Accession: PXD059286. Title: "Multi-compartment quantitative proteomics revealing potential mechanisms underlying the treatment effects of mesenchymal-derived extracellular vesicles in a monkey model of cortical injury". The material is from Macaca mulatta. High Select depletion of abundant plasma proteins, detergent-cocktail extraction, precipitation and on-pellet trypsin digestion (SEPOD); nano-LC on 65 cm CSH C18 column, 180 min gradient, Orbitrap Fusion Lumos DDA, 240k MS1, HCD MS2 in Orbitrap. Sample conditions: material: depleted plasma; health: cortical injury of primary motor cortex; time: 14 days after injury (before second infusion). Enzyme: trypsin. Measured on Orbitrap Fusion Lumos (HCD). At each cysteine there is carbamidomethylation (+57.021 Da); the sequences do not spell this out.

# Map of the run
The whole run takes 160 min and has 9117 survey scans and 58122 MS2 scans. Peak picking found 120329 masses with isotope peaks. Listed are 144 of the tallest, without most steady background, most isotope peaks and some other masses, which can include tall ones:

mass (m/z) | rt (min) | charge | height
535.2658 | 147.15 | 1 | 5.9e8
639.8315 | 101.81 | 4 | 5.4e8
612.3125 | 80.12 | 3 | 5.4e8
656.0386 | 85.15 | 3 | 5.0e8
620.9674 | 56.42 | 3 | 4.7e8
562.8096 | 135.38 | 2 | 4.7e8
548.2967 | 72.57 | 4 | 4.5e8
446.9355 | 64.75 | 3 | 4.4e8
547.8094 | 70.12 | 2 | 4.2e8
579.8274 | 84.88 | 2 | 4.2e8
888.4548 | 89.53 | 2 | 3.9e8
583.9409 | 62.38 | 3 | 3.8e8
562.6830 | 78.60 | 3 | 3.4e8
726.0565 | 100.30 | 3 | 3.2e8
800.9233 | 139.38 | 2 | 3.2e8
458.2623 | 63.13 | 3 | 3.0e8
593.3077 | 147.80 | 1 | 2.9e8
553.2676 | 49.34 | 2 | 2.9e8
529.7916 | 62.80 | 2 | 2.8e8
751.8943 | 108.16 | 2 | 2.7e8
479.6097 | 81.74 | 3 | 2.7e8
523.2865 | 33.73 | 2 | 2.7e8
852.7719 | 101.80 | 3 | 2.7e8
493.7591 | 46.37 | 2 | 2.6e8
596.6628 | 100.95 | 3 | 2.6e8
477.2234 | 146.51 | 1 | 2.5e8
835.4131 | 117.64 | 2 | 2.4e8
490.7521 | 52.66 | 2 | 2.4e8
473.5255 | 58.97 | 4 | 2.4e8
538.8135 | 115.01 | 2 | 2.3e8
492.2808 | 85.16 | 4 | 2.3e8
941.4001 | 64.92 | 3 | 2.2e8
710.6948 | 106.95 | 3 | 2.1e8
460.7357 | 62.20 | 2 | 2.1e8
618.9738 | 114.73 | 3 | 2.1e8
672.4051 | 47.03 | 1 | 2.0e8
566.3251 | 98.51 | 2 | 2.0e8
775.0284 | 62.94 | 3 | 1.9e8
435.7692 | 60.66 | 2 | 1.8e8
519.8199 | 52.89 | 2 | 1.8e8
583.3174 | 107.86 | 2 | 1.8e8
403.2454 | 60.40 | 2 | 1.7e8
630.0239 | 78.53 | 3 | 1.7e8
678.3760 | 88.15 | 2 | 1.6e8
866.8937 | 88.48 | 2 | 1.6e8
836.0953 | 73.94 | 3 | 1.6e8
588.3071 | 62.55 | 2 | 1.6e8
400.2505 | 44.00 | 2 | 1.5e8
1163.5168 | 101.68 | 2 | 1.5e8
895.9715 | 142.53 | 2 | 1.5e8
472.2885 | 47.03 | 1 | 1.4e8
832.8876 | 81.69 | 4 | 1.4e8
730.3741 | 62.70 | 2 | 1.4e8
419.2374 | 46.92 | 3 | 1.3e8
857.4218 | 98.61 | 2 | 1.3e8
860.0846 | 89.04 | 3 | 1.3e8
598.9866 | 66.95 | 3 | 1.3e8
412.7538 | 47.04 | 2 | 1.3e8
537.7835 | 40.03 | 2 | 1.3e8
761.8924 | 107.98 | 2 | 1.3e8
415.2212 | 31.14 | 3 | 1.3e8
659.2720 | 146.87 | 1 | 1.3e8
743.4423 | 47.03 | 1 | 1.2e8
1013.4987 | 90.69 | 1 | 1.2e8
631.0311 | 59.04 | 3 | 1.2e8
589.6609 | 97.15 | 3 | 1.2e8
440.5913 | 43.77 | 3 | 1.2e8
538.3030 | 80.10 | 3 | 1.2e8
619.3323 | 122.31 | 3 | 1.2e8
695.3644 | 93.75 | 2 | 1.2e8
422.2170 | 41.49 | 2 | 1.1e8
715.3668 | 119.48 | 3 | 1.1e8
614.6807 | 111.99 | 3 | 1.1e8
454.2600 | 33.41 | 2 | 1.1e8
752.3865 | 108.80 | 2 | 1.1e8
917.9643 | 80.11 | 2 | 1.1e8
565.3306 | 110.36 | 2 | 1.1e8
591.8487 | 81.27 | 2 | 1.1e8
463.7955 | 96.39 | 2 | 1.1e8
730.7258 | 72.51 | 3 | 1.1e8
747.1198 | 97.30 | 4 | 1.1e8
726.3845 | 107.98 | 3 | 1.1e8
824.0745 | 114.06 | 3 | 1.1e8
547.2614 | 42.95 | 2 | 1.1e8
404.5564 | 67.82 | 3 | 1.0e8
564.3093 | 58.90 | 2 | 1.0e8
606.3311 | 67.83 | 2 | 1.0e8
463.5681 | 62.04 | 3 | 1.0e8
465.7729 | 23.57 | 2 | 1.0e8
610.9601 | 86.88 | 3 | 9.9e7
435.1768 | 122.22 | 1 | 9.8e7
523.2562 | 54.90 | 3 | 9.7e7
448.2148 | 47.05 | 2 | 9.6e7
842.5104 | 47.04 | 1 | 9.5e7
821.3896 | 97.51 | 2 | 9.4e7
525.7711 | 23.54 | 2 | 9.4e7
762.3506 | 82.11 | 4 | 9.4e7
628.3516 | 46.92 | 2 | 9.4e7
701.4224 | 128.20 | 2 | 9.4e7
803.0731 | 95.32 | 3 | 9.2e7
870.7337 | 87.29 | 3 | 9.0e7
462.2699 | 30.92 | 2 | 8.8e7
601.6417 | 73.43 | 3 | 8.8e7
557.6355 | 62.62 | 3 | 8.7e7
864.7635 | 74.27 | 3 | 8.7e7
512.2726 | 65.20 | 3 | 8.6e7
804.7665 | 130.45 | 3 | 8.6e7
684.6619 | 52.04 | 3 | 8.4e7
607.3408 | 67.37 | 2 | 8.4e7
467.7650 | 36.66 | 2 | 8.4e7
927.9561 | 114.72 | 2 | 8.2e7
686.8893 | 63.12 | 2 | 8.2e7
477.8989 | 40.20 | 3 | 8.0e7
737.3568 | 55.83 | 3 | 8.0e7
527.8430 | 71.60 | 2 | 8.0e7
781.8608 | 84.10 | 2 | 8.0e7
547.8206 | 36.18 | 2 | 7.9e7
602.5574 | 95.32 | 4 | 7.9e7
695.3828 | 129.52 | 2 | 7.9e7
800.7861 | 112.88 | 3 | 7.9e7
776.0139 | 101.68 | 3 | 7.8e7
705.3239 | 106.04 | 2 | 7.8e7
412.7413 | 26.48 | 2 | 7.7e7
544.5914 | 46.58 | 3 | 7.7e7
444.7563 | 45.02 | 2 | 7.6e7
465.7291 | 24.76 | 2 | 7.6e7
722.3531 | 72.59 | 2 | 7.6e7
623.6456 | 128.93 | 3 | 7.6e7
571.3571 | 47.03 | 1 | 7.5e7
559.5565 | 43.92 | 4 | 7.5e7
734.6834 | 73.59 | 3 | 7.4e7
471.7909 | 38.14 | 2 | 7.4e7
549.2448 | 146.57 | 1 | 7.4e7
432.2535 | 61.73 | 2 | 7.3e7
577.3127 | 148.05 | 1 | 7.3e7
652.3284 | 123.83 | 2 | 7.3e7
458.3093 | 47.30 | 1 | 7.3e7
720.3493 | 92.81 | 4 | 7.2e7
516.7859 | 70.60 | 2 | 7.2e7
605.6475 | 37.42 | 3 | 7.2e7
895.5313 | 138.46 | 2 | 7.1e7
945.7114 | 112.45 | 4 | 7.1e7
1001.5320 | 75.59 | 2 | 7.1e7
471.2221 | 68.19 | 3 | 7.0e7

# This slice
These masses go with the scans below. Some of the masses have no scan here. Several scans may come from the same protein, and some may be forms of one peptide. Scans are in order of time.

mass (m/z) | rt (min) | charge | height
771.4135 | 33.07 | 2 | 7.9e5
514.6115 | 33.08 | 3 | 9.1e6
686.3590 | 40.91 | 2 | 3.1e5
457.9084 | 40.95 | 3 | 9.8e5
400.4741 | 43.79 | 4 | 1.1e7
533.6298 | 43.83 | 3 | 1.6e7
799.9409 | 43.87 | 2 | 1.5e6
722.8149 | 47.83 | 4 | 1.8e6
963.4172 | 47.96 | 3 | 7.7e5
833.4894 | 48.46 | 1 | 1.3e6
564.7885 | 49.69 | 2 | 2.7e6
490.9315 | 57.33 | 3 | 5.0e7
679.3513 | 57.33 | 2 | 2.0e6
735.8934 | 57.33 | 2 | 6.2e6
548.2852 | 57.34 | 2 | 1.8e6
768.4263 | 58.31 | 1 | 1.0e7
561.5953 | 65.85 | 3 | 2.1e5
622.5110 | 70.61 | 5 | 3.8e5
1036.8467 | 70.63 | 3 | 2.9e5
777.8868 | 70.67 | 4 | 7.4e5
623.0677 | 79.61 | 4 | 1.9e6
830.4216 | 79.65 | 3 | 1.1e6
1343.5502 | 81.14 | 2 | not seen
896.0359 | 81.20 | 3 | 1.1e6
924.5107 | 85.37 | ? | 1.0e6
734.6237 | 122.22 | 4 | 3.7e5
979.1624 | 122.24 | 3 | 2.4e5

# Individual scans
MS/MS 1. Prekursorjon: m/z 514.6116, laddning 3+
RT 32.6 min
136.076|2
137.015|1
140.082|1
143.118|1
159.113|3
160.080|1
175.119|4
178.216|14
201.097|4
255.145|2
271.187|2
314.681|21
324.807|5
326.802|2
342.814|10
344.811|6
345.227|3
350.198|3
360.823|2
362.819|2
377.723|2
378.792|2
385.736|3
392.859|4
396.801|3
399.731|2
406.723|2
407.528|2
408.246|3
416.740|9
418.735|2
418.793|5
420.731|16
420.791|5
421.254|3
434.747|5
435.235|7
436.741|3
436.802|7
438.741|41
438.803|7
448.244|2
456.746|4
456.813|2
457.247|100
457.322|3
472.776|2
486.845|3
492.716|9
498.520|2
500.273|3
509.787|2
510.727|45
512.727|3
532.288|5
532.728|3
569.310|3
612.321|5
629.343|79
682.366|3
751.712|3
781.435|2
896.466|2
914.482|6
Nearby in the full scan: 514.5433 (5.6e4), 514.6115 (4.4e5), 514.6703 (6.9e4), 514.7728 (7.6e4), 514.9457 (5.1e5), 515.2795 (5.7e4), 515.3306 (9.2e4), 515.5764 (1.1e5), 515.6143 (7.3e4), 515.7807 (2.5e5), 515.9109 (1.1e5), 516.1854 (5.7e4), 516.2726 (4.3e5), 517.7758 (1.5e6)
Peak identities:
* 136.08 = immonium Y
* 175.12 = y1
* 255.15 = y2-NH3
* 314.68 = b5^2+
* 350.20 = b6^2+
* 399.73 = b7^2+
* 435.24 = y3
* 448.24 = b8-H2O^2+
* 457.25 = b8^2+
* 532.29 = y4
* 612.32 = y5-NH3
* 629.34 = y5
* 682.37 = b6-NH3
* 781.44 = b7-NH3
* 896.47 = b8-NH3
* 914.48 = y8
Top hit: TRRVDAVDPPYPR
Est. probability: 99%

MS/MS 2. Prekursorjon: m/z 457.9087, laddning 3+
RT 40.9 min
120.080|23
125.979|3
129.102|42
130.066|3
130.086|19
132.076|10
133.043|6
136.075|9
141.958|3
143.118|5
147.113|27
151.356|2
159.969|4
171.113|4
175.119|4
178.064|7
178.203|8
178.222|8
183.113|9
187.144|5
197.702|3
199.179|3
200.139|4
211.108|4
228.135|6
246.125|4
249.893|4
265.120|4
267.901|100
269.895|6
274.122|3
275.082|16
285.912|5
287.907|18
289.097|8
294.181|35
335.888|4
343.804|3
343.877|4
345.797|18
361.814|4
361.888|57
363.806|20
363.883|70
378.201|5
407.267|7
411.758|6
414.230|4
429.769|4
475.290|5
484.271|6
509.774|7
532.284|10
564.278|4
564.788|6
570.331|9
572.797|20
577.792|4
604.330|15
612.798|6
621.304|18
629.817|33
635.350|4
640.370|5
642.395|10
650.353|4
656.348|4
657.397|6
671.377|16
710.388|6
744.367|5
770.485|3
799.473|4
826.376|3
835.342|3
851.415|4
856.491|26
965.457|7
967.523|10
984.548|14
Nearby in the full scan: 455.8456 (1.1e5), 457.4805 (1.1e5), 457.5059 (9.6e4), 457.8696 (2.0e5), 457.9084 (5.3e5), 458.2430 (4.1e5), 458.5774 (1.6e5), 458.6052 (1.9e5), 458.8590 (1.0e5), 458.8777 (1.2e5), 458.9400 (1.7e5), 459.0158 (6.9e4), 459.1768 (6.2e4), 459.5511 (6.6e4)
Peak identities:
* 120.08 = immonium F
* 129.10 = y1-H2O
* 130.09 = y1-NH3
* 133.04 = immonium C(cam)
* 136.08 = immonium Y
* 147.11 = y1
* 200.14 = a2
* 211.11 = b2-NH3
* 228.14 = b2
* 294.18 = y2
* 378.20 = TYL internal
* 407.27 = y3
* 484.27 = y8-NH3^2+
* 564.28 = y9-NH3^2+
* 570.33 = y4
* 572.80 = y9^2+
* 621.30 = y10-NH3^2+
* 629.82 = y10^2+
* 671.38 = y5
* 799.47 = y6
* 856.49 = y7
* 965.46 = b8
* 967.52 = y8-NH3
* 984.55 = y8
Top hit: INCQGKTYLFK
Est. probability: 99%

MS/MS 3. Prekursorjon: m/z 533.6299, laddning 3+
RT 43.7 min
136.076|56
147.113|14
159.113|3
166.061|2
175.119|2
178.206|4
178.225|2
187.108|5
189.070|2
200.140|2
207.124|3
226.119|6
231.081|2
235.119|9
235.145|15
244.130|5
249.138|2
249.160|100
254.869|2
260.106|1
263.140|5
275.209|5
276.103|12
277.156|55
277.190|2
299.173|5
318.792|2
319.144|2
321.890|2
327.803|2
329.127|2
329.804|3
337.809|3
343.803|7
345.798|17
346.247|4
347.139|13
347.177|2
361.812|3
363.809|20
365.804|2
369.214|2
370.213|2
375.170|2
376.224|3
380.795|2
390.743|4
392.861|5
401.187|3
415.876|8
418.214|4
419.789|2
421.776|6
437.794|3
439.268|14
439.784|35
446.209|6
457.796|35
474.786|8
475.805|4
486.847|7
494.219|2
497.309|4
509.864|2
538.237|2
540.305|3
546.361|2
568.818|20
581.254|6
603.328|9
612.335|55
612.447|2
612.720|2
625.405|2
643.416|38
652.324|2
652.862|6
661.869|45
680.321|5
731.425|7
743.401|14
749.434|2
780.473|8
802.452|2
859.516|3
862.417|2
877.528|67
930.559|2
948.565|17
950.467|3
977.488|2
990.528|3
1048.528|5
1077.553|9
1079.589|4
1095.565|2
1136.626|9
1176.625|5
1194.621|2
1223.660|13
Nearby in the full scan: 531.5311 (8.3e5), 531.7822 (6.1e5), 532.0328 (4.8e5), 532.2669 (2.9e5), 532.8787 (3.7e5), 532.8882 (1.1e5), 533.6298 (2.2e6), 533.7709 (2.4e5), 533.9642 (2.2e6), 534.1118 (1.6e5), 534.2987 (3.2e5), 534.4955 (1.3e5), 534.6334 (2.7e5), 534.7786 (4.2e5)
Peak identities:
* 136.08 = immonium Y
* 147.11 = y1
* 159.11 = VS-CO internal
* 187.11 = VS internal
* 189.07 = GM internal
* 200.14 = AK internal
* 207.12 = PH-CO internal
* 226.12 = VSG-H2O internal
* 235.12 = PH internal
* 235.15 = YV-CO internal
* 244.13 = VSG internal
* 249.16 = a2
* 260.11 = GMA internal
* 263.14 = YV internal
* 275.21 = y2
* 276.10 = SGM internal
* 277.16 = b2
* 346.25 = y3
* 347.14 = SGMA internal
* 369.21 = PSLA internal
* 375.17 = VSGM internal
* 376.22 = b3
* 390.74 = y7^2+
* 439.27 = y8^2+
* 474.79 = y9^2+
* 497.31 = PSLAK internal
* 540.31 = y10^2+
* 546.36 = y5
* 568.82 = y11^2+
* 603.33 = y12-H2O^2+
* 612.34 = y12^2+
* 625.41 = y6-H2O
* 643.42 = y6
* 652.86 = y13-H2O^2+
* 661.87 = y13^2+
* 743.40 = y14^2+
* 780.47 = y7
* 859.52 = y8-H2O
* 877.53 = y8
* 930.56 = y9-H2O
* 948.57 = y9
* 1136.63 = y11
* 1223.66 = y12
Top hit: IYVSGMAPHPSLAKK
Est. probability: 99%

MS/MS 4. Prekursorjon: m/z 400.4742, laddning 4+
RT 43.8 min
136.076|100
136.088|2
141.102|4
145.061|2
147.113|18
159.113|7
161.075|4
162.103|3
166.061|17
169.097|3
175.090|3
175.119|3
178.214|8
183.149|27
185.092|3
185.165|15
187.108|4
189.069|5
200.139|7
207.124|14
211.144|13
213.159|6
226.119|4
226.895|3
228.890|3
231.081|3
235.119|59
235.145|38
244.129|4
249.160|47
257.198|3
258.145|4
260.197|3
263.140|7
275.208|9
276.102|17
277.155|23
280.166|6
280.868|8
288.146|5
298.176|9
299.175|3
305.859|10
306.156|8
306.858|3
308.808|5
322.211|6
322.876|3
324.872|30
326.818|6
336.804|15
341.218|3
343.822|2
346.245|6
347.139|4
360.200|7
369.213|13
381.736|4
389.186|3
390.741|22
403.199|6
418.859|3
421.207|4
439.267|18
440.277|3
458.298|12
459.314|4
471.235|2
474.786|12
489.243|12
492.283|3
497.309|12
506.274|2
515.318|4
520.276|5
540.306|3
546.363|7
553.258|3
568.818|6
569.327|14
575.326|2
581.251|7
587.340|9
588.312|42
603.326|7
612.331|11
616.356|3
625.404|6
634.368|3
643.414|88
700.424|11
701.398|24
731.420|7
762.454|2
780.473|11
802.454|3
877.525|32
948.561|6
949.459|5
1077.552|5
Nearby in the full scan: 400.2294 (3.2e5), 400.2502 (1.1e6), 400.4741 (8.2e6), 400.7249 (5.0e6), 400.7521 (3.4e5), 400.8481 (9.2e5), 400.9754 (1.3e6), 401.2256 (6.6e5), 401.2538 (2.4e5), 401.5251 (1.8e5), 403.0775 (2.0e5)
The same neutral mass as scan 3, at another charge and at about the same time. Recurring here: scan 3's y7^2+, y8, y8^2+, y9, y9^2+, y10^2+, y11^2+ and y12^2+.
Peak identities:
* 136.08 = immonium Y
* 141.10 = AP-CO internal
* 145.06 = SG internal
* 147.11 = y1
* 159.11 = VS-CO internal
* 161.08 = GM-CO internal
* 169.10 = AP internal
* 185.09 = PS internal
* 187.11 = VS internal
* 189.07 = GM internal
* 200.14 = AK internal
* 207.12 = PH-CO internal
* 226.12 = VSG-H2O internal
* 235.12 = PH internal
* 235.15 = YV-CO internal
* 244.13 = VSG internal
* 249.16 = a2
* 257.20 = y2-H2O
* 263.14 = YV internal
* 275.21 = y2
* 276.10 = SGM internal
* 277.16 = b2
* 280.17 = PSL-H2O internal
* 298.18 = PSL internal
* 306.16 = APH internal
* 322.21 = y6^2+
* 346.25 = y3
* 347.14 = SGMA internal
* 369.21 = PSLA internal
* 381.74 = y7-H2O^2+
* 390.74 = y7^2+
* 439.27 = y8^2+
* 474.79 = y9^2+
* 492.28 = a5
* 497.31 = PSLAK internal
* 520.28 = b5
* 540.31 = y10^2+
* 546.36 = y5
* 568.82 = y11^2+
* 603.33 = y12-H2O^2+
* 612.33 = y12^2+
* 625.40 = y6-H2O
* 643.41 = y6
* 780.47 = y7
* 877.53 = y8
* 948.56 = y9
Top hit: IYVSGMAPHPSLAKK
Est. probability: 99%

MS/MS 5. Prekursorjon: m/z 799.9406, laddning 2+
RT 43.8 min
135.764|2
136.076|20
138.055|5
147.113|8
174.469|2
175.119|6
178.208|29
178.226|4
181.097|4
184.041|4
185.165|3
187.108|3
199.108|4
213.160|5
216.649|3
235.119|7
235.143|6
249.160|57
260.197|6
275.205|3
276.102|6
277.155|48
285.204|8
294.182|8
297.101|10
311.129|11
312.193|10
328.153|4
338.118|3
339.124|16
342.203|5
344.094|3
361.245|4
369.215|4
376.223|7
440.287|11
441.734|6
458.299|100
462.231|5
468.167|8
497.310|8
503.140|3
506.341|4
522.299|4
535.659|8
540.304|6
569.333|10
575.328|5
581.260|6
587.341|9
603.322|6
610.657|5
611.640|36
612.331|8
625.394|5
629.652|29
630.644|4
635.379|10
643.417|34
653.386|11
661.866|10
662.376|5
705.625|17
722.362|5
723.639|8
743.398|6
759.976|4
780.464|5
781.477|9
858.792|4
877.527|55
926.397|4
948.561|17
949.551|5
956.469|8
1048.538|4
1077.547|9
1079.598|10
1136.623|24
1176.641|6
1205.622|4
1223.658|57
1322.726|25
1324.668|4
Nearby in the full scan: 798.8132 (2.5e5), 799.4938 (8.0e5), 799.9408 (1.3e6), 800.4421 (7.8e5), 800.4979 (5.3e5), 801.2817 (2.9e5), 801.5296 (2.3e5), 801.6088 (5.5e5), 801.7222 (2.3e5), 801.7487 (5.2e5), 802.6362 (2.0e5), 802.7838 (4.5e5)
Same neutral mass as scan 4, at another charge and at about the same time. The peaks in common include that scan's y1, y2, y6, y7, y8, y9, y10^2+ and y12^2+.
Peak identities:
* 136.08 = immonium Y
* 147.11 = y1
* 187.11 = VS internal
* 235.12 = PH internal
* 249.16 = a2
* 275.21 = y2
* 276.10 = SGM internal
* 277.16 = b2
* 369.22 = PSLA internal
* 376.22 = b3
* 497.31 = PSLAK internal
* 540.30 = y10^2+
* 603.32 = y12-H2O^2+
* 612.33 = y12^2+
* 643.42 = y6
* 661.87 = y13^2+
* 722.36 = b7
* 743.40 = y14^2+
* 780.46 = y7
* 877.53 = y8
* 948.56 = y9
* 956.47 = b9
* 1079.60 = y10
* 1136.62 = y11
* 1223.66 = y12
* 1322.73 = y13
* 1324.67 = b13
Top hit: IYVSGMAPHPSLAKK
Est. probability: 99%

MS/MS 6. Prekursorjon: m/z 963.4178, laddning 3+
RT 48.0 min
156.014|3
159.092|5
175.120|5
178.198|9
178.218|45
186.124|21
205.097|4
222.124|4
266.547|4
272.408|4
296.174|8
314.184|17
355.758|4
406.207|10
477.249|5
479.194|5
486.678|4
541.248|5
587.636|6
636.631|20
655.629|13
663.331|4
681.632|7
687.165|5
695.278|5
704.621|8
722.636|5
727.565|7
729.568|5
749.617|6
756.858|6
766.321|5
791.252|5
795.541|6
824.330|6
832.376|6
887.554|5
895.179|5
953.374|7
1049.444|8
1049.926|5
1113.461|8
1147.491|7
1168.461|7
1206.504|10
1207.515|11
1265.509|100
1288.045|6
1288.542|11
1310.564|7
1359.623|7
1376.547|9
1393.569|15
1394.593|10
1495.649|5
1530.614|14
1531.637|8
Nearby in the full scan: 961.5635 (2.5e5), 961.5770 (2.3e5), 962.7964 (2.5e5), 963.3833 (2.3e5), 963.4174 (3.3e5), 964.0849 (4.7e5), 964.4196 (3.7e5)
Peak identities:
* 159.09 = immonium W
* 175.12 = y1
* 186.12 = b2
* 296.17 = b3-H2O
* 314.18 = b3
* 406.21 = y4
* 477.25 = b4
* 479.19 = YWE internal
* 663.33 = b5
* 695.28 = y6
* 824.33 = y7
* 953.37 = y8
* 1113.46 = y18^2+
* 1168.46 = y10
* 1206.50 = y19^2+
* 1265.51 = y11
* 1288.05 = y20^2+
* 1288.54 = y20^2+ isotope
* 1376.55 = y12-NH3
* 1393.57 = y12
* 1530.61 = y13
Top hit: GKQYWEYQFQHQPSQEECEGSSR
Est. probability: 99%

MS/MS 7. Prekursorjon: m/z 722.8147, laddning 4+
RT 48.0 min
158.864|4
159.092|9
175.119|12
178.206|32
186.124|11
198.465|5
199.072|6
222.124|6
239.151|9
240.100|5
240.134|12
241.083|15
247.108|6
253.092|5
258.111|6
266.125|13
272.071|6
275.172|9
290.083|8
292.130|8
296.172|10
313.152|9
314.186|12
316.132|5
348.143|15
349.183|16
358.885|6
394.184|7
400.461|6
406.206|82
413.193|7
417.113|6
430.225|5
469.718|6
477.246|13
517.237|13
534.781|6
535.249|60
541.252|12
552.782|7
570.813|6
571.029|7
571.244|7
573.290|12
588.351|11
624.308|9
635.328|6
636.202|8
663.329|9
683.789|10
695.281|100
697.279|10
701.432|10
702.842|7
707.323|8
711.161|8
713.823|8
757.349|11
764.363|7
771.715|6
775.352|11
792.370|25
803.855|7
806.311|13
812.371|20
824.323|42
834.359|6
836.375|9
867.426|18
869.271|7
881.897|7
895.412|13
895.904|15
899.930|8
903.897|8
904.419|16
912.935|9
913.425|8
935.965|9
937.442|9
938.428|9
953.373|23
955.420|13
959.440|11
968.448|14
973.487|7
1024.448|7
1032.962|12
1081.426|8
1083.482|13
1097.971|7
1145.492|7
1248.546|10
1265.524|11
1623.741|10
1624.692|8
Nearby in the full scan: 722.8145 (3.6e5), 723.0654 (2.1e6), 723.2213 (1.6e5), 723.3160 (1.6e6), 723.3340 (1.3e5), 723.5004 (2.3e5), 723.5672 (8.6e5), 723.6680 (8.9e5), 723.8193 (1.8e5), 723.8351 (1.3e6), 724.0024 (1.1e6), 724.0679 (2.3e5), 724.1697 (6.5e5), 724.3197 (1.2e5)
Same neutral mass as scan 6, in a different charge state and at about the same time. Recurring here: that scan's b4, b5, y1, y4, y6, y7, y8 and y11.
Peak identities:
* 159.09 = immonium W
* 175.12 = y1
* 186.12 = b2
* 240.10 = QE-H2O internal
* 258.11 = QE internal
* 266.13 = QH internal
* 272.07 = EC-H2O internal
* 290.08 = EC internal
* 292.13 = QY internal
* 296.17 = b3-H2O
* 313.15 = QPS internal
* 314.19 = b3
* 316.13 = WE internal
* 348.14 = y6^2+
* 349.18 = y3
* 394.18 = QHQ internal
* 406.21 = y4
* 413.19 = FQH internal
* 477.25 = b4
* 517.24 = y5-H2O
* 535.25 = y5
* 541.25 = QFQH internal
* 635.33 = a5
* 663.33 = b5
* 695.28 = y6
* 697.28 = y12^2+
* 775.35 = b6-NH3
* 792.37 = b6
* 803.86 = b12-NH3^2+
* 806.31 = y7-H2O
* 812.37 = b12^2+
* 824.32 = y7
* 895.41 = b14-H2O^2+
* 895.90 = b14-NH3^2+
* 904.42 = b14^2+
* 953.37 = y8
* 955.42 = b7
* 959.44 = b15-H2O^2+
* 968.45 = b15^2+
* 1024.45 = b16-NH3^2+
* 1032.96 = b16^2+
* 1081.43 = y9
* 1083.48 = b8
* 1265.52 = y11
* 1623.74 = b12
Top hit: GKQYWEYQFQHQPSQEECEGSSR
Est. probability: 99%

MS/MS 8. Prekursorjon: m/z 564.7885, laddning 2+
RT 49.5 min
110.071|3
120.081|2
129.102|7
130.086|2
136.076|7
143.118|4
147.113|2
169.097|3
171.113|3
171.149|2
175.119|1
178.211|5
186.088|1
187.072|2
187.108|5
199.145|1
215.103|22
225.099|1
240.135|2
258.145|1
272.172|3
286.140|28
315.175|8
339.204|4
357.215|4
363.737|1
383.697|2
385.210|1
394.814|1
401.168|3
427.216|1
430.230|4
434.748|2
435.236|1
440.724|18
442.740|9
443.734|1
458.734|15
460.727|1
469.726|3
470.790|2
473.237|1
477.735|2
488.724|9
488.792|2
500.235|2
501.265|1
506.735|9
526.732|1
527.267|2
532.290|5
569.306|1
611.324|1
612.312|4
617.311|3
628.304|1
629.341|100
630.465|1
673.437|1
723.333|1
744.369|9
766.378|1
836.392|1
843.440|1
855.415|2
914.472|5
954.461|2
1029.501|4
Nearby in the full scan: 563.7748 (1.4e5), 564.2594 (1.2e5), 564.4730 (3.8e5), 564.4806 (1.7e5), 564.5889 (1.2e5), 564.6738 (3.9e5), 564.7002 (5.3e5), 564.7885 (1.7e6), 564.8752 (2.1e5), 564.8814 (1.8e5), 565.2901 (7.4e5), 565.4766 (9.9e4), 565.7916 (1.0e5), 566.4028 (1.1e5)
Compared with scan 1, this peptide measures about 413.25 Da lighter. Recurring here: that scan's y1, y3, y4, y5 and y8.
Peak identities:
* 136.08 = immonium Y
* 143.12 = AV-CO internal
* 171.11 = AV internal
* 175.12 = y1
* 187.07 = DA internal
* 187.11 = a2
* 215.10 = b2
* 258.15 = a3
* 272.17 = y2
* 286.14 = b3
* 315.18 = y5^2+
* 357.22 = a4
* 385.21 = b4
* 401.17 = DAVD internal
* 435.24 = y3
* 500.24 = b5
* 532.29 = y4
* 612.31 = y5-NH3
* 629.34 = y5
* 744.37 = y6
* 843.44 = y7
* 914.47 = y8
* 954.46 = b9
* 1029.50 = y9
Top hit: VDAVDPPYPR
Est. probability: 99%

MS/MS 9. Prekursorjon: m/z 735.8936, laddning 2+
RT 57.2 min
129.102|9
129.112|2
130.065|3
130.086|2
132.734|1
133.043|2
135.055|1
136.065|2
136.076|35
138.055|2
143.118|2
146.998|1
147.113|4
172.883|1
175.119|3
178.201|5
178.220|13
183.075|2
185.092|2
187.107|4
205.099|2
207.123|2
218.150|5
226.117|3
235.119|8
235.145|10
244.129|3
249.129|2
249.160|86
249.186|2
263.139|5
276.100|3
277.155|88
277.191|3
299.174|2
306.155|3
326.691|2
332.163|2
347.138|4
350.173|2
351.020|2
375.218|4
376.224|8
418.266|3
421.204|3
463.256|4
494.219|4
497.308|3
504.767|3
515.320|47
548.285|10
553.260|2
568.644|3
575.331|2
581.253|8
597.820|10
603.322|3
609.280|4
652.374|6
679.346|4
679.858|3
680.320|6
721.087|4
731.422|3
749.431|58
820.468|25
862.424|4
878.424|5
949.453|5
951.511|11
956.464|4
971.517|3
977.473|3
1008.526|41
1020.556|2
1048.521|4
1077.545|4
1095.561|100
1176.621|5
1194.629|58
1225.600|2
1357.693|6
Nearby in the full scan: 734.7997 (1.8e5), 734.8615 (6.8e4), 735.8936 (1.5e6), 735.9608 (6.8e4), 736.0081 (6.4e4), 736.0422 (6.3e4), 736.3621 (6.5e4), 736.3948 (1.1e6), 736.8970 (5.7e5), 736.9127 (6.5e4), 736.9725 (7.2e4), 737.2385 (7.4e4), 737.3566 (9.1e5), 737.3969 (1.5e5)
Relative to scan 5, the neutral mass is about 128.09 Da lighter. The peaks in common include scan 5's b2, b3, b9 and y1. Shifted by that mass: that scan's y6 to 515.32 (y5 here), y7 to 652.37 (y6 here), y8 to 749.43 (y7 here), y9 to 820.47 (y8 here), y10 to 951.51 (y9 here).
Peak identities:
* 129.10 = y1-H2O
* 130.09 = y1-NH3
* 136.08 = immonium Y
* 147.11 = y1
* 185.09 = PS internal
* 187.11 = VS internal
* 207.12 = PH-CO internal
* 218.15 = y2
* 226.12 = VSG-H2O internal
* 235.12 = PH internal
* 235.15 = YV-CO internal
* 244.13 = VSG internal
* 249.16 = a2
* 263.14 = YV internal
* 276.10 = SGM internal
* 277.16 = b2
* 306.16 = APH internal
* 332.16 = YVS-H2O internal
* 347.14 = SGMA internal
* 350.17 = YVS internal
* 375.22 = y7^2+
* 376.22 = b3
* 418.27 = y4
* 463.26 = b4
* 497.31 = y5-H2O
* 504.77 = y10^2+
* 515.32 = y5
* 548.29 = y11^2+
* 597.82 = y12^2+
* 603.32 = PHPSLA internal
* 652.37 = y6
* 679.35 = y13^2+
* 731.42 = y7-H2O
* 749.43 = y7
* 820.47 = y8
* 951.51 = y9
* 956.46 = b9
* 1008.53 = y10
* 1077.55 = y11-H2O
* 1095.56 = y11
* 1176.62 = y12-H2O
* 1194.63 = y12
* 1357.69 = y13
Top hit: IYVSGMAPHPSLAK
Est. probability: 99%

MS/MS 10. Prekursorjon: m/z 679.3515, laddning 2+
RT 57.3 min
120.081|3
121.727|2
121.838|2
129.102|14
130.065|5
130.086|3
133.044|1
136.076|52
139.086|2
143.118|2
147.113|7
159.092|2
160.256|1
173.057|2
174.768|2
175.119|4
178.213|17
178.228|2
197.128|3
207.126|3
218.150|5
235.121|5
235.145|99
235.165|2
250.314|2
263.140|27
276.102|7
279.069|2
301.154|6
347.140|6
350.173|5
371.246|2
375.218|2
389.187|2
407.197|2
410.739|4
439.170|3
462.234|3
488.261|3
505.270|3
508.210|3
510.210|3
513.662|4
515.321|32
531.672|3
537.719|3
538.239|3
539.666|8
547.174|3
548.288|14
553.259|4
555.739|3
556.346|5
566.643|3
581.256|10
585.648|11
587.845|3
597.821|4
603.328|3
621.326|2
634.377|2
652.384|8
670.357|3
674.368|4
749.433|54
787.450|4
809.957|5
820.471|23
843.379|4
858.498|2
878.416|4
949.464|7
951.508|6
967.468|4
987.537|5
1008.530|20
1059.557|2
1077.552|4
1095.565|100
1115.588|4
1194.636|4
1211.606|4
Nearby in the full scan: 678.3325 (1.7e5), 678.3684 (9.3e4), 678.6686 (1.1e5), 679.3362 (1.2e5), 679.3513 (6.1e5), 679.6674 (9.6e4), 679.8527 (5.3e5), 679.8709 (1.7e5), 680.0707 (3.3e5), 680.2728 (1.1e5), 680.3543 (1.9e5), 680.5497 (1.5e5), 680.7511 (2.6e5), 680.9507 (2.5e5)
Compared with scan 9, the neutral mass is about 113.08 Da lighter. The two peak together, so the shorter may have broken off the longer in the ion source. Shared peaks include that scan's y7^2+, y8, y9, y10, y11, y11^2+, y12 and y12^2+. Shifted by that mass: scan 9's b3 to 263.14 (b2 here), b4 to 350.17 (b3 here), b9 to 843.38 (b8 here).
Peak identities:
* 129.10 = y1-H2O
* 130.09 = y1-NH3
* 136.08 = immonium Y
* 147.11 = y1
* 207.13 = PH-CO internal
* 218.15 = y2
* 235.12 = PH internal
* 235.15 = a2
* 263.14 = b2
* 276.10 = SGM internal
* 347.14 = SGMA internal
* 350.17 = b3
* 375.22 = y7^2+
* 389.19 = b4-H2O
* 407.20 = b4
* 410.74 = y8^2+
* 515.32 = y5
* 538.24 = b5
* 548.29 = y11^2+
* 597.82 = y12^2+
* 603.33 = PHPSLA internal
* 634.38 = y6-H2O
* 652.38 = y6
* 670.36 = p-H2O^2+
* 749.43 = y7
* 820.47 = y8
* 843.38 = b8
* 951.51 = y9
* 1008.53 = y10
* 1077.55 = y11-H2O
* 1095.57 = y11
* 1194.64 = y12
* 1211.61 = b12
Top hit: YVSGMAPHPSLAK
Est. probability: 99%

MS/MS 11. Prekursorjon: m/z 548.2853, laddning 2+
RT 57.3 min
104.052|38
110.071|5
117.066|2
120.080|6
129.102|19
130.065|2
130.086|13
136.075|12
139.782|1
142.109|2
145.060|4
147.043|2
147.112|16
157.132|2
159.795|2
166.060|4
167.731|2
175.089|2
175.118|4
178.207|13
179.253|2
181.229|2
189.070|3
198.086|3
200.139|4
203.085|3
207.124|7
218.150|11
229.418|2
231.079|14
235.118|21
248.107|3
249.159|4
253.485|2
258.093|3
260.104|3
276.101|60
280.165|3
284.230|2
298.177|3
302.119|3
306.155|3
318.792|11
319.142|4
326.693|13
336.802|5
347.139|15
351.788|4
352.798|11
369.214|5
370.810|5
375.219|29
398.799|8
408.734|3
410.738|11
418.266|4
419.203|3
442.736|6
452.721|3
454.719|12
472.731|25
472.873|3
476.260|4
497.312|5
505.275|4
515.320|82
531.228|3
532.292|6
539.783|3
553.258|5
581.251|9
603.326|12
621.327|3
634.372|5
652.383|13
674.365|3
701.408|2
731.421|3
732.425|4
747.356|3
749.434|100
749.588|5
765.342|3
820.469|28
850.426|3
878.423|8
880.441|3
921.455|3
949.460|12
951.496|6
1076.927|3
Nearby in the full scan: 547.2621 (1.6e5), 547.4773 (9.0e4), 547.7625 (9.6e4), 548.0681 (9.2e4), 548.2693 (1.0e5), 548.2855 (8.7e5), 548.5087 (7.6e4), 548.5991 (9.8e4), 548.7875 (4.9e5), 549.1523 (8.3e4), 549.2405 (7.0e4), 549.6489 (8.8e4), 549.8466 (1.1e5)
Compared with scan 10, this peptide measures about 262.13 Da lighter. The two peak together, so the shorter may have broken off the longer in the ion source. The peaks in common include that scan's y2, y5, y6, y7, y7^2+, y8, y8^2+ and y9. Shifted by that mass: scan 10's b4 to 145.06 (b2 here), b5 to 276.10 (b3 here), b8 to 581.25 (b6 here), b12 to 949.46 (b10 here).
Peak identities:
* 104.05 = immonium M
* 110.07 = immonium H
* 117.07 = a2
* 129.10 = y1-H2O
* 130.09 = y1-NH3
* 145.06 = b2
* 147.11 = y1
* 175.09 = MA-CO internal
* 189.07 = GM internal
* 200.14 = y2-H2O
* 203.09 = MA internal
* 207.12 = PH-CO internal
* 218.15 = y2
* 235.12 = PH internal
* 248.11 = a3
* 249.16 = y5-H2O^2+
* 258.09 = b3-H2O
* 260.10 = GMA internal
* 276.10 = b3
* 280.17 = PSL-H2O internal
* 298.18 = PSL internal
* 306.16 = APH internal
* 319.14 = a4
* 326.69 = y6^2+
* 347.14 = b4
* 369.21 = PSLA internal
* 375.22 = y7^2+
* 410.74 = y8^2+
* 418.27 = y4
* 419.20 = PHPS internal
* 476.26 = y9^2+
* 497.31 = y5-H2O
* 515.32 = y5
* 532.29 = PHPSL internal
* 553.26 = a6
* 581.25 = b6
* 603.33 = PHPSLA internal
* 634.37 = y6-H2O
* 652.38 = y6
* 731.42 = y7-H2O
* 749.43 = y7
* 765.34 = b8
* 820.47 = y8
* 850.43 = a9
* 878.42 = b9
* 949.46 = b10
* 951.50 = y9
Top hit: SGMAPHPSLAK
Est. probability: 99%

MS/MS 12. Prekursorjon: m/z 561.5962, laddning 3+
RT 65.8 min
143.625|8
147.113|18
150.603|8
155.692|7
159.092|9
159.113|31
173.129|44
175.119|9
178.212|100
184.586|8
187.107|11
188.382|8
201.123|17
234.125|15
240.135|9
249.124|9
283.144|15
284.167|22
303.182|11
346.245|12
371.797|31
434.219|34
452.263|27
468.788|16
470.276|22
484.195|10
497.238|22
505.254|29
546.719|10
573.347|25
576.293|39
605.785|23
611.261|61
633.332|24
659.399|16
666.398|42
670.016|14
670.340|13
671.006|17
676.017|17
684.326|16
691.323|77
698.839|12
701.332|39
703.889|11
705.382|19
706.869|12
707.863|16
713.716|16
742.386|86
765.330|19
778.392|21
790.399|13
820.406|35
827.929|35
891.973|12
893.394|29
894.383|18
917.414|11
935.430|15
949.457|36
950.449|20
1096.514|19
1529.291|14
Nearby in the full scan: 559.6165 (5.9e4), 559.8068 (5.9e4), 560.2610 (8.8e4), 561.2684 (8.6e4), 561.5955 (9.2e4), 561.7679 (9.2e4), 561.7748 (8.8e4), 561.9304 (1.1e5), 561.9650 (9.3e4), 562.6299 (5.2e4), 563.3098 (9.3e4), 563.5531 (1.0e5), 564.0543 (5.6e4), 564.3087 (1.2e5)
Peak identities:
* 159.09 = immonium W
* 175.12 = y1
* 303.18 = y3
* 434.22 = y4
* 497.24 = PGQVD internal
* 505.25 = y5
* 576.29 = y6
* 611.26 = b5
* 691.32 = y7
* 765.33 = b7
* 790.40 = y8
* 893.39 = b8
Top hit: DW(ox)HGVPGQVDAAMAGR
Est. probability: 65%
Other candidates: DWH(ox)GVPGQVDAAMAGR 5%; something else 30%

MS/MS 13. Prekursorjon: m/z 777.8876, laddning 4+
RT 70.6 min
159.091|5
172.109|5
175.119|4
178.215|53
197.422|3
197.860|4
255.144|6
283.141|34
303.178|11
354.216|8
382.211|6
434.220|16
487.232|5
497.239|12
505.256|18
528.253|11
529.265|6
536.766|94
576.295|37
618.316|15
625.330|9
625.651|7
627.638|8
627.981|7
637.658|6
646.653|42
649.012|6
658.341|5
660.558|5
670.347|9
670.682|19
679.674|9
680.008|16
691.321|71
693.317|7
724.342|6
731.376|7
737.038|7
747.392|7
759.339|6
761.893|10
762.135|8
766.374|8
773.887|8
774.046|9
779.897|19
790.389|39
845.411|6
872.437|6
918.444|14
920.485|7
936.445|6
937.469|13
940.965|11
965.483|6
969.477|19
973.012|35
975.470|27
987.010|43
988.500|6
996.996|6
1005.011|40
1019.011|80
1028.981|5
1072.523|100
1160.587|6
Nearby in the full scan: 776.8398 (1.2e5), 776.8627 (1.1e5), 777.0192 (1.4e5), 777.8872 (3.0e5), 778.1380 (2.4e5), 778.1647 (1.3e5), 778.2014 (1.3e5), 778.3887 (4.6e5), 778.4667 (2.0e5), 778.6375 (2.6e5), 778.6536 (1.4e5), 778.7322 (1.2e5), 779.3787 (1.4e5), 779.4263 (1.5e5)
Peak identities:
* 159.09 = immonium W
* 175.12 = y1
* 283.14 = PGQ internal
* 303.18 = y3
* 382.21 = VPGQ internal
* 434.22 = y4
* 487.23 = b9^2+
* 497.24 = PGQVD internal
* 505.26 = y5
* 528.25 = y11-NH3^2+
* 536.77 = y11^2+
* 576.30 = y6
* 646.65 = b17^3+
* 679.67 = b18^3+
* 680.01 = b18^3+ isotope
* 691.32 = y7
* 761.89 = p-CH4SO^4+
* 790.39 = y8
* 872.44 = b15^2+
* 918.44 = y9
* 940.97 = b16^2+
* 969.48 = b17^2+
* 975.47 = y10
* 1019.01 = b18^2+
* 1072.52 = y11
Top hit: TSAGM(ox)RQPQLISRDWHGVPGQVDAAMAGR
Est. probability: 99%

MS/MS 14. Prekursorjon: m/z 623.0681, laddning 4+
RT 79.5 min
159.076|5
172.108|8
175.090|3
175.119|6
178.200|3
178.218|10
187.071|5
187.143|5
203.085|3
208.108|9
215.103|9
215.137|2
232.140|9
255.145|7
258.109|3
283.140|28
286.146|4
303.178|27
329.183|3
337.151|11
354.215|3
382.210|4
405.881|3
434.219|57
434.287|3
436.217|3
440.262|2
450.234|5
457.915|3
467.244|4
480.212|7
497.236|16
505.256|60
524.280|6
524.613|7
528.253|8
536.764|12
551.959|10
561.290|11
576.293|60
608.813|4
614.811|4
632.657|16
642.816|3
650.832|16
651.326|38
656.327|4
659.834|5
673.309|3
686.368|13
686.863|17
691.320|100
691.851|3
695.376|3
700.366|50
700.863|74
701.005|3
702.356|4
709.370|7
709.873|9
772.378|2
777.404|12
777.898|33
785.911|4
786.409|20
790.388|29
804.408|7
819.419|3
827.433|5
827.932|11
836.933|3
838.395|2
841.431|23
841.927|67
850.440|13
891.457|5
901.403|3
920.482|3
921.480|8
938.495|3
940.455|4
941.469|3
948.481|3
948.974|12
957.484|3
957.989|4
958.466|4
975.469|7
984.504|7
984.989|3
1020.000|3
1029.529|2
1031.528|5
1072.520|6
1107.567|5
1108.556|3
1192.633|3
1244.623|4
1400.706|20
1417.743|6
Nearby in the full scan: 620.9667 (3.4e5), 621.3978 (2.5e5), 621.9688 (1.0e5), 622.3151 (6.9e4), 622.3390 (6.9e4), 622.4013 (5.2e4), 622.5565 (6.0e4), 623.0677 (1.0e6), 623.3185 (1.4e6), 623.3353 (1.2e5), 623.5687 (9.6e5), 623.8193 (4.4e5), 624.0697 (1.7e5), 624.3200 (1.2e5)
Relative to scan 13, the neutral mass is about 619.28 Da lighter. Shared peaks include that scan's y4, y5, y6, y7, y8, y10, y11 and y11^2+. Shifted by that mass, divided by the ion's charge: scan 13's b17^2+ to 659.83 (b11^2+ here), b18^2+ to 709.37 (b12^2+ here).
Peak identities:
* 159.08 = DA-CO internal
* 175.09 = AM-CO internal
* 175.12 = y1
* 187.07 = DA internal
* 203.09 = AM internal
* 208.11 = b2-H2O
* 215.10 = VD internal
* 232.14 = y2
* 258.11 = DAA internal
* 283.14 = PGQ internal
* 303.18 = y3
* 337.15 = b3-NH3
* 382.21 = VPGQ internal
* 434.22 = y4
* 450.23 = b4-NH3
* 497.24 = PGQVD internal
* 505.26 = y5
* 524.61 = b14^3+
* 528.25 = y11-NH3^2+
* 536.76 = y11^2+
* 576.29 = y6
* 614.81 = y13^2+
* 650.83 = b11-H2O^2+
* 651.33 = b11-NH3^2+
* 659.83 = b11^2+
* 673.31 = y7-H2O
* 691.32 = y7
* 700.37 = b12-H2O^2+
* 700.86 = b12-NH3^2+
* 709.37 = b12^2+
* 709.87 = b12^2+ isotope
* 772.38 = b22^3+
* 777.40 = b14-H2O^2+
* 777.90 = b14-NH3^2+
* 786.41 = b14^2+
* 790.39 = y8
* 841.43 = b15-H2O^2+
* 841.93 = b15-NH3^2+
* 850.44 = b15^2+
* 891.46 = b16-NH3^2+
* 921.48 = b8-NH3
* 948.48 = b17-H2O^2+
* 948.97 = b17-NH3^2+
* 957.48 = b17^2+
* 957.99 = b17^2+ isotope
* 975.47 = y10
* 1020.00 = b19-NH3^2+
* 1072.52 = y11
* 1107.57 = b9-NH3
* 1244.62 = b10-NH3
* 1400.71 = b12-NH3
* 1417.74 = b12
Top hit: QPQLISRDWHGVPGQVDAAMAGR
Est. probability: 99%

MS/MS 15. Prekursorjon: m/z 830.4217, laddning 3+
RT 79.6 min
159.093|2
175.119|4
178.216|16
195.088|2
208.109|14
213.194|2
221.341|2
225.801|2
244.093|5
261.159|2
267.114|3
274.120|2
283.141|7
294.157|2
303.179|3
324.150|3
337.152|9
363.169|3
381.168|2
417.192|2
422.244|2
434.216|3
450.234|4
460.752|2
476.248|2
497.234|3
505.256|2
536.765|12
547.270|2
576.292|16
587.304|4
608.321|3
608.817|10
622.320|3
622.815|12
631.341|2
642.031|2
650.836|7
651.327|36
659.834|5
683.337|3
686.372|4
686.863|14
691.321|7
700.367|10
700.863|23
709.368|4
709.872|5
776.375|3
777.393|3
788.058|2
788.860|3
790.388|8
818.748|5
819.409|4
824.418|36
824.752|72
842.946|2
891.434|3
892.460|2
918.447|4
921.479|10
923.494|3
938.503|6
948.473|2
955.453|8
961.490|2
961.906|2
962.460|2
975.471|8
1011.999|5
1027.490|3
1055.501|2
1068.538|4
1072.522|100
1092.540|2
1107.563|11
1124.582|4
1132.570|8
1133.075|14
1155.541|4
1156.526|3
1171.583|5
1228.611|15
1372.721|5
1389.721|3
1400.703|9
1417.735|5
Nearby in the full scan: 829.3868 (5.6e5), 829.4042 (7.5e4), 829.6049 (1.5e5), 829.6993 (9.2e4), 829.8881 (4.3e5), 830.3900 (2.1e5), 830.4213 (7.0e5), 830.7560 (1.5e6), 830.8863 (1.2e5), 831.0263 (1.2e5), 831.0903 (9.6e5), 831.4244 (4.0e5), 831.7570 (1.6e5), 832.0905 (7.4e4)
The same neutral mass as scan 14, in a different charge state and at about the same time. Recurring here: that scan's y4, y5, y6, y7, y8, y10, y11 and y11^2+.
Peak identities:
* 159.09 = immonium W
* 175.12 = y1
* 195.09 = HG internal
* 208.11 = b2-H2O
* 274.12 = AAM internal
* 283.14 = PGQ internal
* 294.16 = HGV internal
* 303.18 = y3
* 337.15 = b3-NH3
* 381.17 = WHG internal
* 417.19 = y4-NH3
* 434.22 = y4
* 450.23 = b4-NH3
* 460.75 = b8-H2O^2+
* 497.23 = PGQVD internal
* 505.26 = y5
* 536.77 = y11^2+
* 576.29 = y6
* 622.32 = b10-H2O^2+
* 622.82 = b10-NH3^2+
* 650.84 = b11-H2O^2+
* 651.33 = b11-NH3^2+
* 659.83 = b11^2+
* 683.34 = y14^2+
* 691.32 = y7
* 700.37 = b12-H2O^2+
* 700.86 = b12-NH3^2+
* 709.37 = b12^2+
* 709.87 = b12^2+ isotope
* 776.38 = y15^2+
* 777.39 = b14-H2O^2+
* 790.39 = y8
* 824.42 = p-H2O^3+
* 824.75 = p-NH3^3+
* 918.45 = y9
* 921.48 = b8-NH3
* 938.50 = b8
* 948.47 = b17-H2O^2+
* 955.45 = y18^2+
* 975.47 = y10
* 1012.00 = y19^2+
* 1055.50 = y11-NH3
* 1068.54 = y20^2+
* 1072.52 = y11
* 1107.56 = b9-NH3
* 1124.58 = b9
* 1132.57 = y21^2+
* 1133.08 = y21^2+ isotope
* 1171.58 = y12
* 1228.61 = y13
* 1400.70 = b12-NH3
* 1417.74 = b12
Top hit: QPQLISRDWHGVPGQVDAAMAGR
Est. probability: 99%

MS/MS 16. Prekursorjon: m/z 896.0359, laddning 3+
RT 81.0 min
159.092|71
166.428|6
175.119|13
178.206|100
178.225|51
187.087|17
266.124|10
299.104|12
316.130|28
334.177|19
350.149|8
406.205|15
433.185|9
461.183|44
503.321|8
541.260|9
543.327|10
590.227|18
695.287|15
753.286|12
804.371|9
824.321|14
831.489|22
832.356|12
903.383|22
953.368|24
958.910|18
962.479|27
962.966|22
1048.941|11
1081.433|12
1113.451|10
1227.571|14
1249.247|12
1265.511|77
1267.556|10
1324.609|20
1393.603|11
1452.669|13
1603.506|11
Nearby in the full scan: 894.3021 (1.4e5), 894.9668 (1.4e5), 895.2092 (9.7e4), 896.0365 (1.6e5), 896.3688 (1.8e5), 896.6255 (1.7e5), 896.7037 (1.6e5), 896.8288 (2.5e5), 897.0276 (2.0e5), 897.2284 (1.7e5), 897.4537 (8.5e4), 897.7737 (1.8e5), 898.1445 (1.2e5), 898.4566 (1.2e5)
Relative to scan 7, this peptide measures about 202.14 Da lighter. The peaks in common include that scan's y1, y4, y6, y7, y8, y9 and y11. Shifted by that mass: scan 7's b5 to 461.18 (b3 here), b6 to 590.23 (b4 here), b7 to 753.29 (b5 here).
Peak identities:
* 159.09 = immonium W
* 175.12 = y1
* 266.12 = QH internal
* 316.13 = WE internal
* 350.15 = YW internal
* 406.21 = y4
* 433.19 = a3
* 461.18 = b3
* 590.23 = b4
* 695.29 = y6
* 753.29 = b5
* 824.32 = y7
* 903.38 = y15^2+
* 953.37 = y8
* 1048.94 = y17^2+
* 1081.43 = y9
* 1113.45 = y18^2+
* 1265.51 = y11
Top hit: (pyro)-QYWEYQFQHQPSQEECEGSSR
Est. probability: 99%

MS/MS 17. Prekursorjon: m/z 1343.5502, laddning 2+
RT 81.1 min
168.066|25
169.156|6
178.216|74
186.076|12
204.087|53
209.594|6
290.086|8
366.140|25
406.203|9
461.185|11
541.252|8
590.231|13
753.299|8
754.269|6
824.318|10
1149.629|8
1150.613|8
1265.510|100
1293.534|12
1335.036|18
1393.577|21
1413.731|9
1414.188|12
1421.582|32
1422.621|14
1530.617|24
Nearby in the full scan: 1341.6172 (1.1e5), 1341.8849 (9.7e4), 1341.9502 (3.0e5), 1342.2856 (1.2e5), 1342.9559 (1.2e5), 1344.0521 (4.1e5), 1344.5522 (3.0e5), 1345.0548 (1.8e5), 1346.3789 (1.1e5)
The same neutral mass as scan 16, at another charge and at about the same time. Recurring here: scan 16's b3, b4, b5, y4, y7 and y11.
Peak identities:
* 406.20 = y4
* 461.19 = b3
* 541.25 = QFQH internal
* 590.23 = b4
* 753.30 = b5
* 824.32 = y7
* 1265.51 = y11
* 1293.53 = b9
* 1335.04 = p-NH3^2+
* 1393.58 = y12
* 1421.58 = b10
* 1530.62 = y13
Top hit: (pyro)-QYWEYQFQHQPSQEECEGSSR
Est. probability: 90%

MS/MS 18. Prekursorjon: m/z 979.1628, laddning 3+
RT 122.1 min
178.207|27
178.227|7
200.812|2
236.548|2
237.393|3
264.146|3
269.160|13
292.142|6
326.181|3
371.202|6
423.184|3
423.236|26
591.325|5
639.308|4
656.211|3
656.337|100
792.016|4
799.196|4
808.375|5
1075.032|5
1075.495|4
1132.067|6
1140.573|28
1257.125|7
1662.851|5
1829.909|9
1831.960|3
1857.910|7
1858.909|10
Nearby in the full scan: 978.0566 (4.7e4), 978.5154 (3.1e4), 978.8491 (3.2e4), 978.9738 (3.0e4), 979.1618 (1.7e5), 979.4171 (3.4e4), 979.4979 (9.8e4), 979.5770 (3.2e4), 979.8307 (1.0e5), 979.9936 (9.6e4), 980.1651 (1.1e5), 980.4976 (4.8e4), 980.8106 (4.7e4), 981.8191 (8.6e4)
Peak identities:
* 269.16 = y2
* 292.14 = PGH internal
* 326.18 = y3
* 371.20 = b3
* 423.24 = y4
* 591.33 = y6
* 639.31 = b6-NH3
* 656.34 = b6
* 808.38 = y8
* 1132.07 = y20-NH3^2+
* 1140.57 = y20^2+
* 1257.13 = b22^2+
Top hit: RVDAVDPPYPRSIAQYWLGCPAPGHL
Est. probability: 90%

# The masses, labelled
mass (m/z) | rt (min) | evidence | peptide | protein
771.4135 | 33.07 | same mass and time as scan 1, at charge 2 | TRRVDAVDPPYPR | Vitronectin (G7NGJ1)
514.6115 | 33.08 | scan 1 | TRRVDAVDPPYPR | Vitronectin (G7NGJ1)
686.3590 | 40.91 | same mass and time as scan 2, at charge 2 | INCQGKTYLFK | Vitronectin (G7NGJ1)
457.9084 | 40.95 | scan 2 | INCQGKTYLFK | Vitronectin (G7NGJ1)
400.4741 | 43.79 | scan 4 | IYVSGMAPHPSLAKK | Vitronectin (G7NGJ1)
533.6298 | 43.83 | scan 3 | IYVSGMAPHPSLAKK | Vitronectin (G7NGJ1)
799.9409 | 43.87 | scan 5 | IYVSGMAPHPSLAKK | Vitronectin (G7NGJ1)
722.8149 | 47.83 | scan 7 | GKQYWEYQFQHQPSQEECEGSSR | Vitronectin (G7NGJ1)
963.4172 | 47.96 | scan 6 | GKQYWEYQFQHQPSQEECEGSSR | Vitronectin (G7NGJ1)
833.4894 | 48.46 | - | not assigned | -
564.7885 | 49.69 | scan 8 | VDAVDPPYPR | Vitronectin (G7NGJ1)
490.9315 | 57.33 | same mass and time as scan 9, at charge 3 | IYVSGMAPHPSLAK | Vitronectin (G7NGJ1)
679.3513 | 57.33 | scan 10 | YVSGMAPHPSLAK | Vitronectin (G7NGJ1)
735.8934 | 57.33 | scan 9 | IYVSGMAPHPSLAK | Vitronectin (G7NGJ1)
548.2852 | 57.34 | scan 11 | SGMAPHPSLAK | Vitronectin (G7NGJ1)
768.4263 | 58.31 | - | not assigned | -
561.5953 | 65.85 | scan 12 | DW(ox)HGVPGQVDAAMAGR (uncertain) | Vitronectin (G7NGJ1), if the peptide is right
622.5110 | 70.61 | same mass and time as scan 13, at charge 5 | TSAGM(ox)RQPQLISRDWHGVPGQVDAAMAGR | Vitronectin (G7NGJ1)
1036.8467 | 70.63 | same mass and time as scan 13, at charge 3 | TSAGM(ox)RQPQLISRDWHGVPGQVDAAMAGR | Vitronectin (G7NGJ1)
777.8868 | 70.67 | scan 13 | TSAGM(ox)RQPQLISRDWHGVPGQVDAAMAGR | Vitronectin (G7NGJ1)
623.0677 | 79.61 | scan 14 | QPQLISRDWHGVPGQVDAAMAGR | Vitronectin (G7NGJ1)
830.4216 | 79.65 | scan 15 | QPQLISRDWHGVPGQVDAAMAGR | Vitronectin (G7NGJ1)
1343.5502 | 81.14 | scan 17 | (pyro)-QYWEYQFQHQPSQEECEGSSR | Vitronectin (G7NGJ1)
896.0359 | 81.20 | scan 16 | (pyro)-QYWEYQFQHQPSQEECEGSSR | Vitronectin (G7NGJ1)
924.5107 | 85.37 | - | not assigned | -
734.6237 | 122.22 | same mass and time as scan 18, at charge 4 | RVDAVDPPYPRSIAQYWLGCPAPGHL | Vitronectin (G7NGJ1)
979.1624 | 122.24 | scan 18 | RVDAVDPPYPRSIAQYWLGCPAPGHL | Vitronectin (G7NGJ1)

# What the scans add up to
- Scans 1, 2, 3, 4, 5, 6, 7, 8, 9, 10, 11, 13, 14, 15, 16, 17 and 18: 12 peptides of Vitronectin (EGK_08321, G7NGJ1). These scans cover residues 218-228, 286-308, 335-378 and 462-489 of its 489 residues. Scan 12 may belong here too.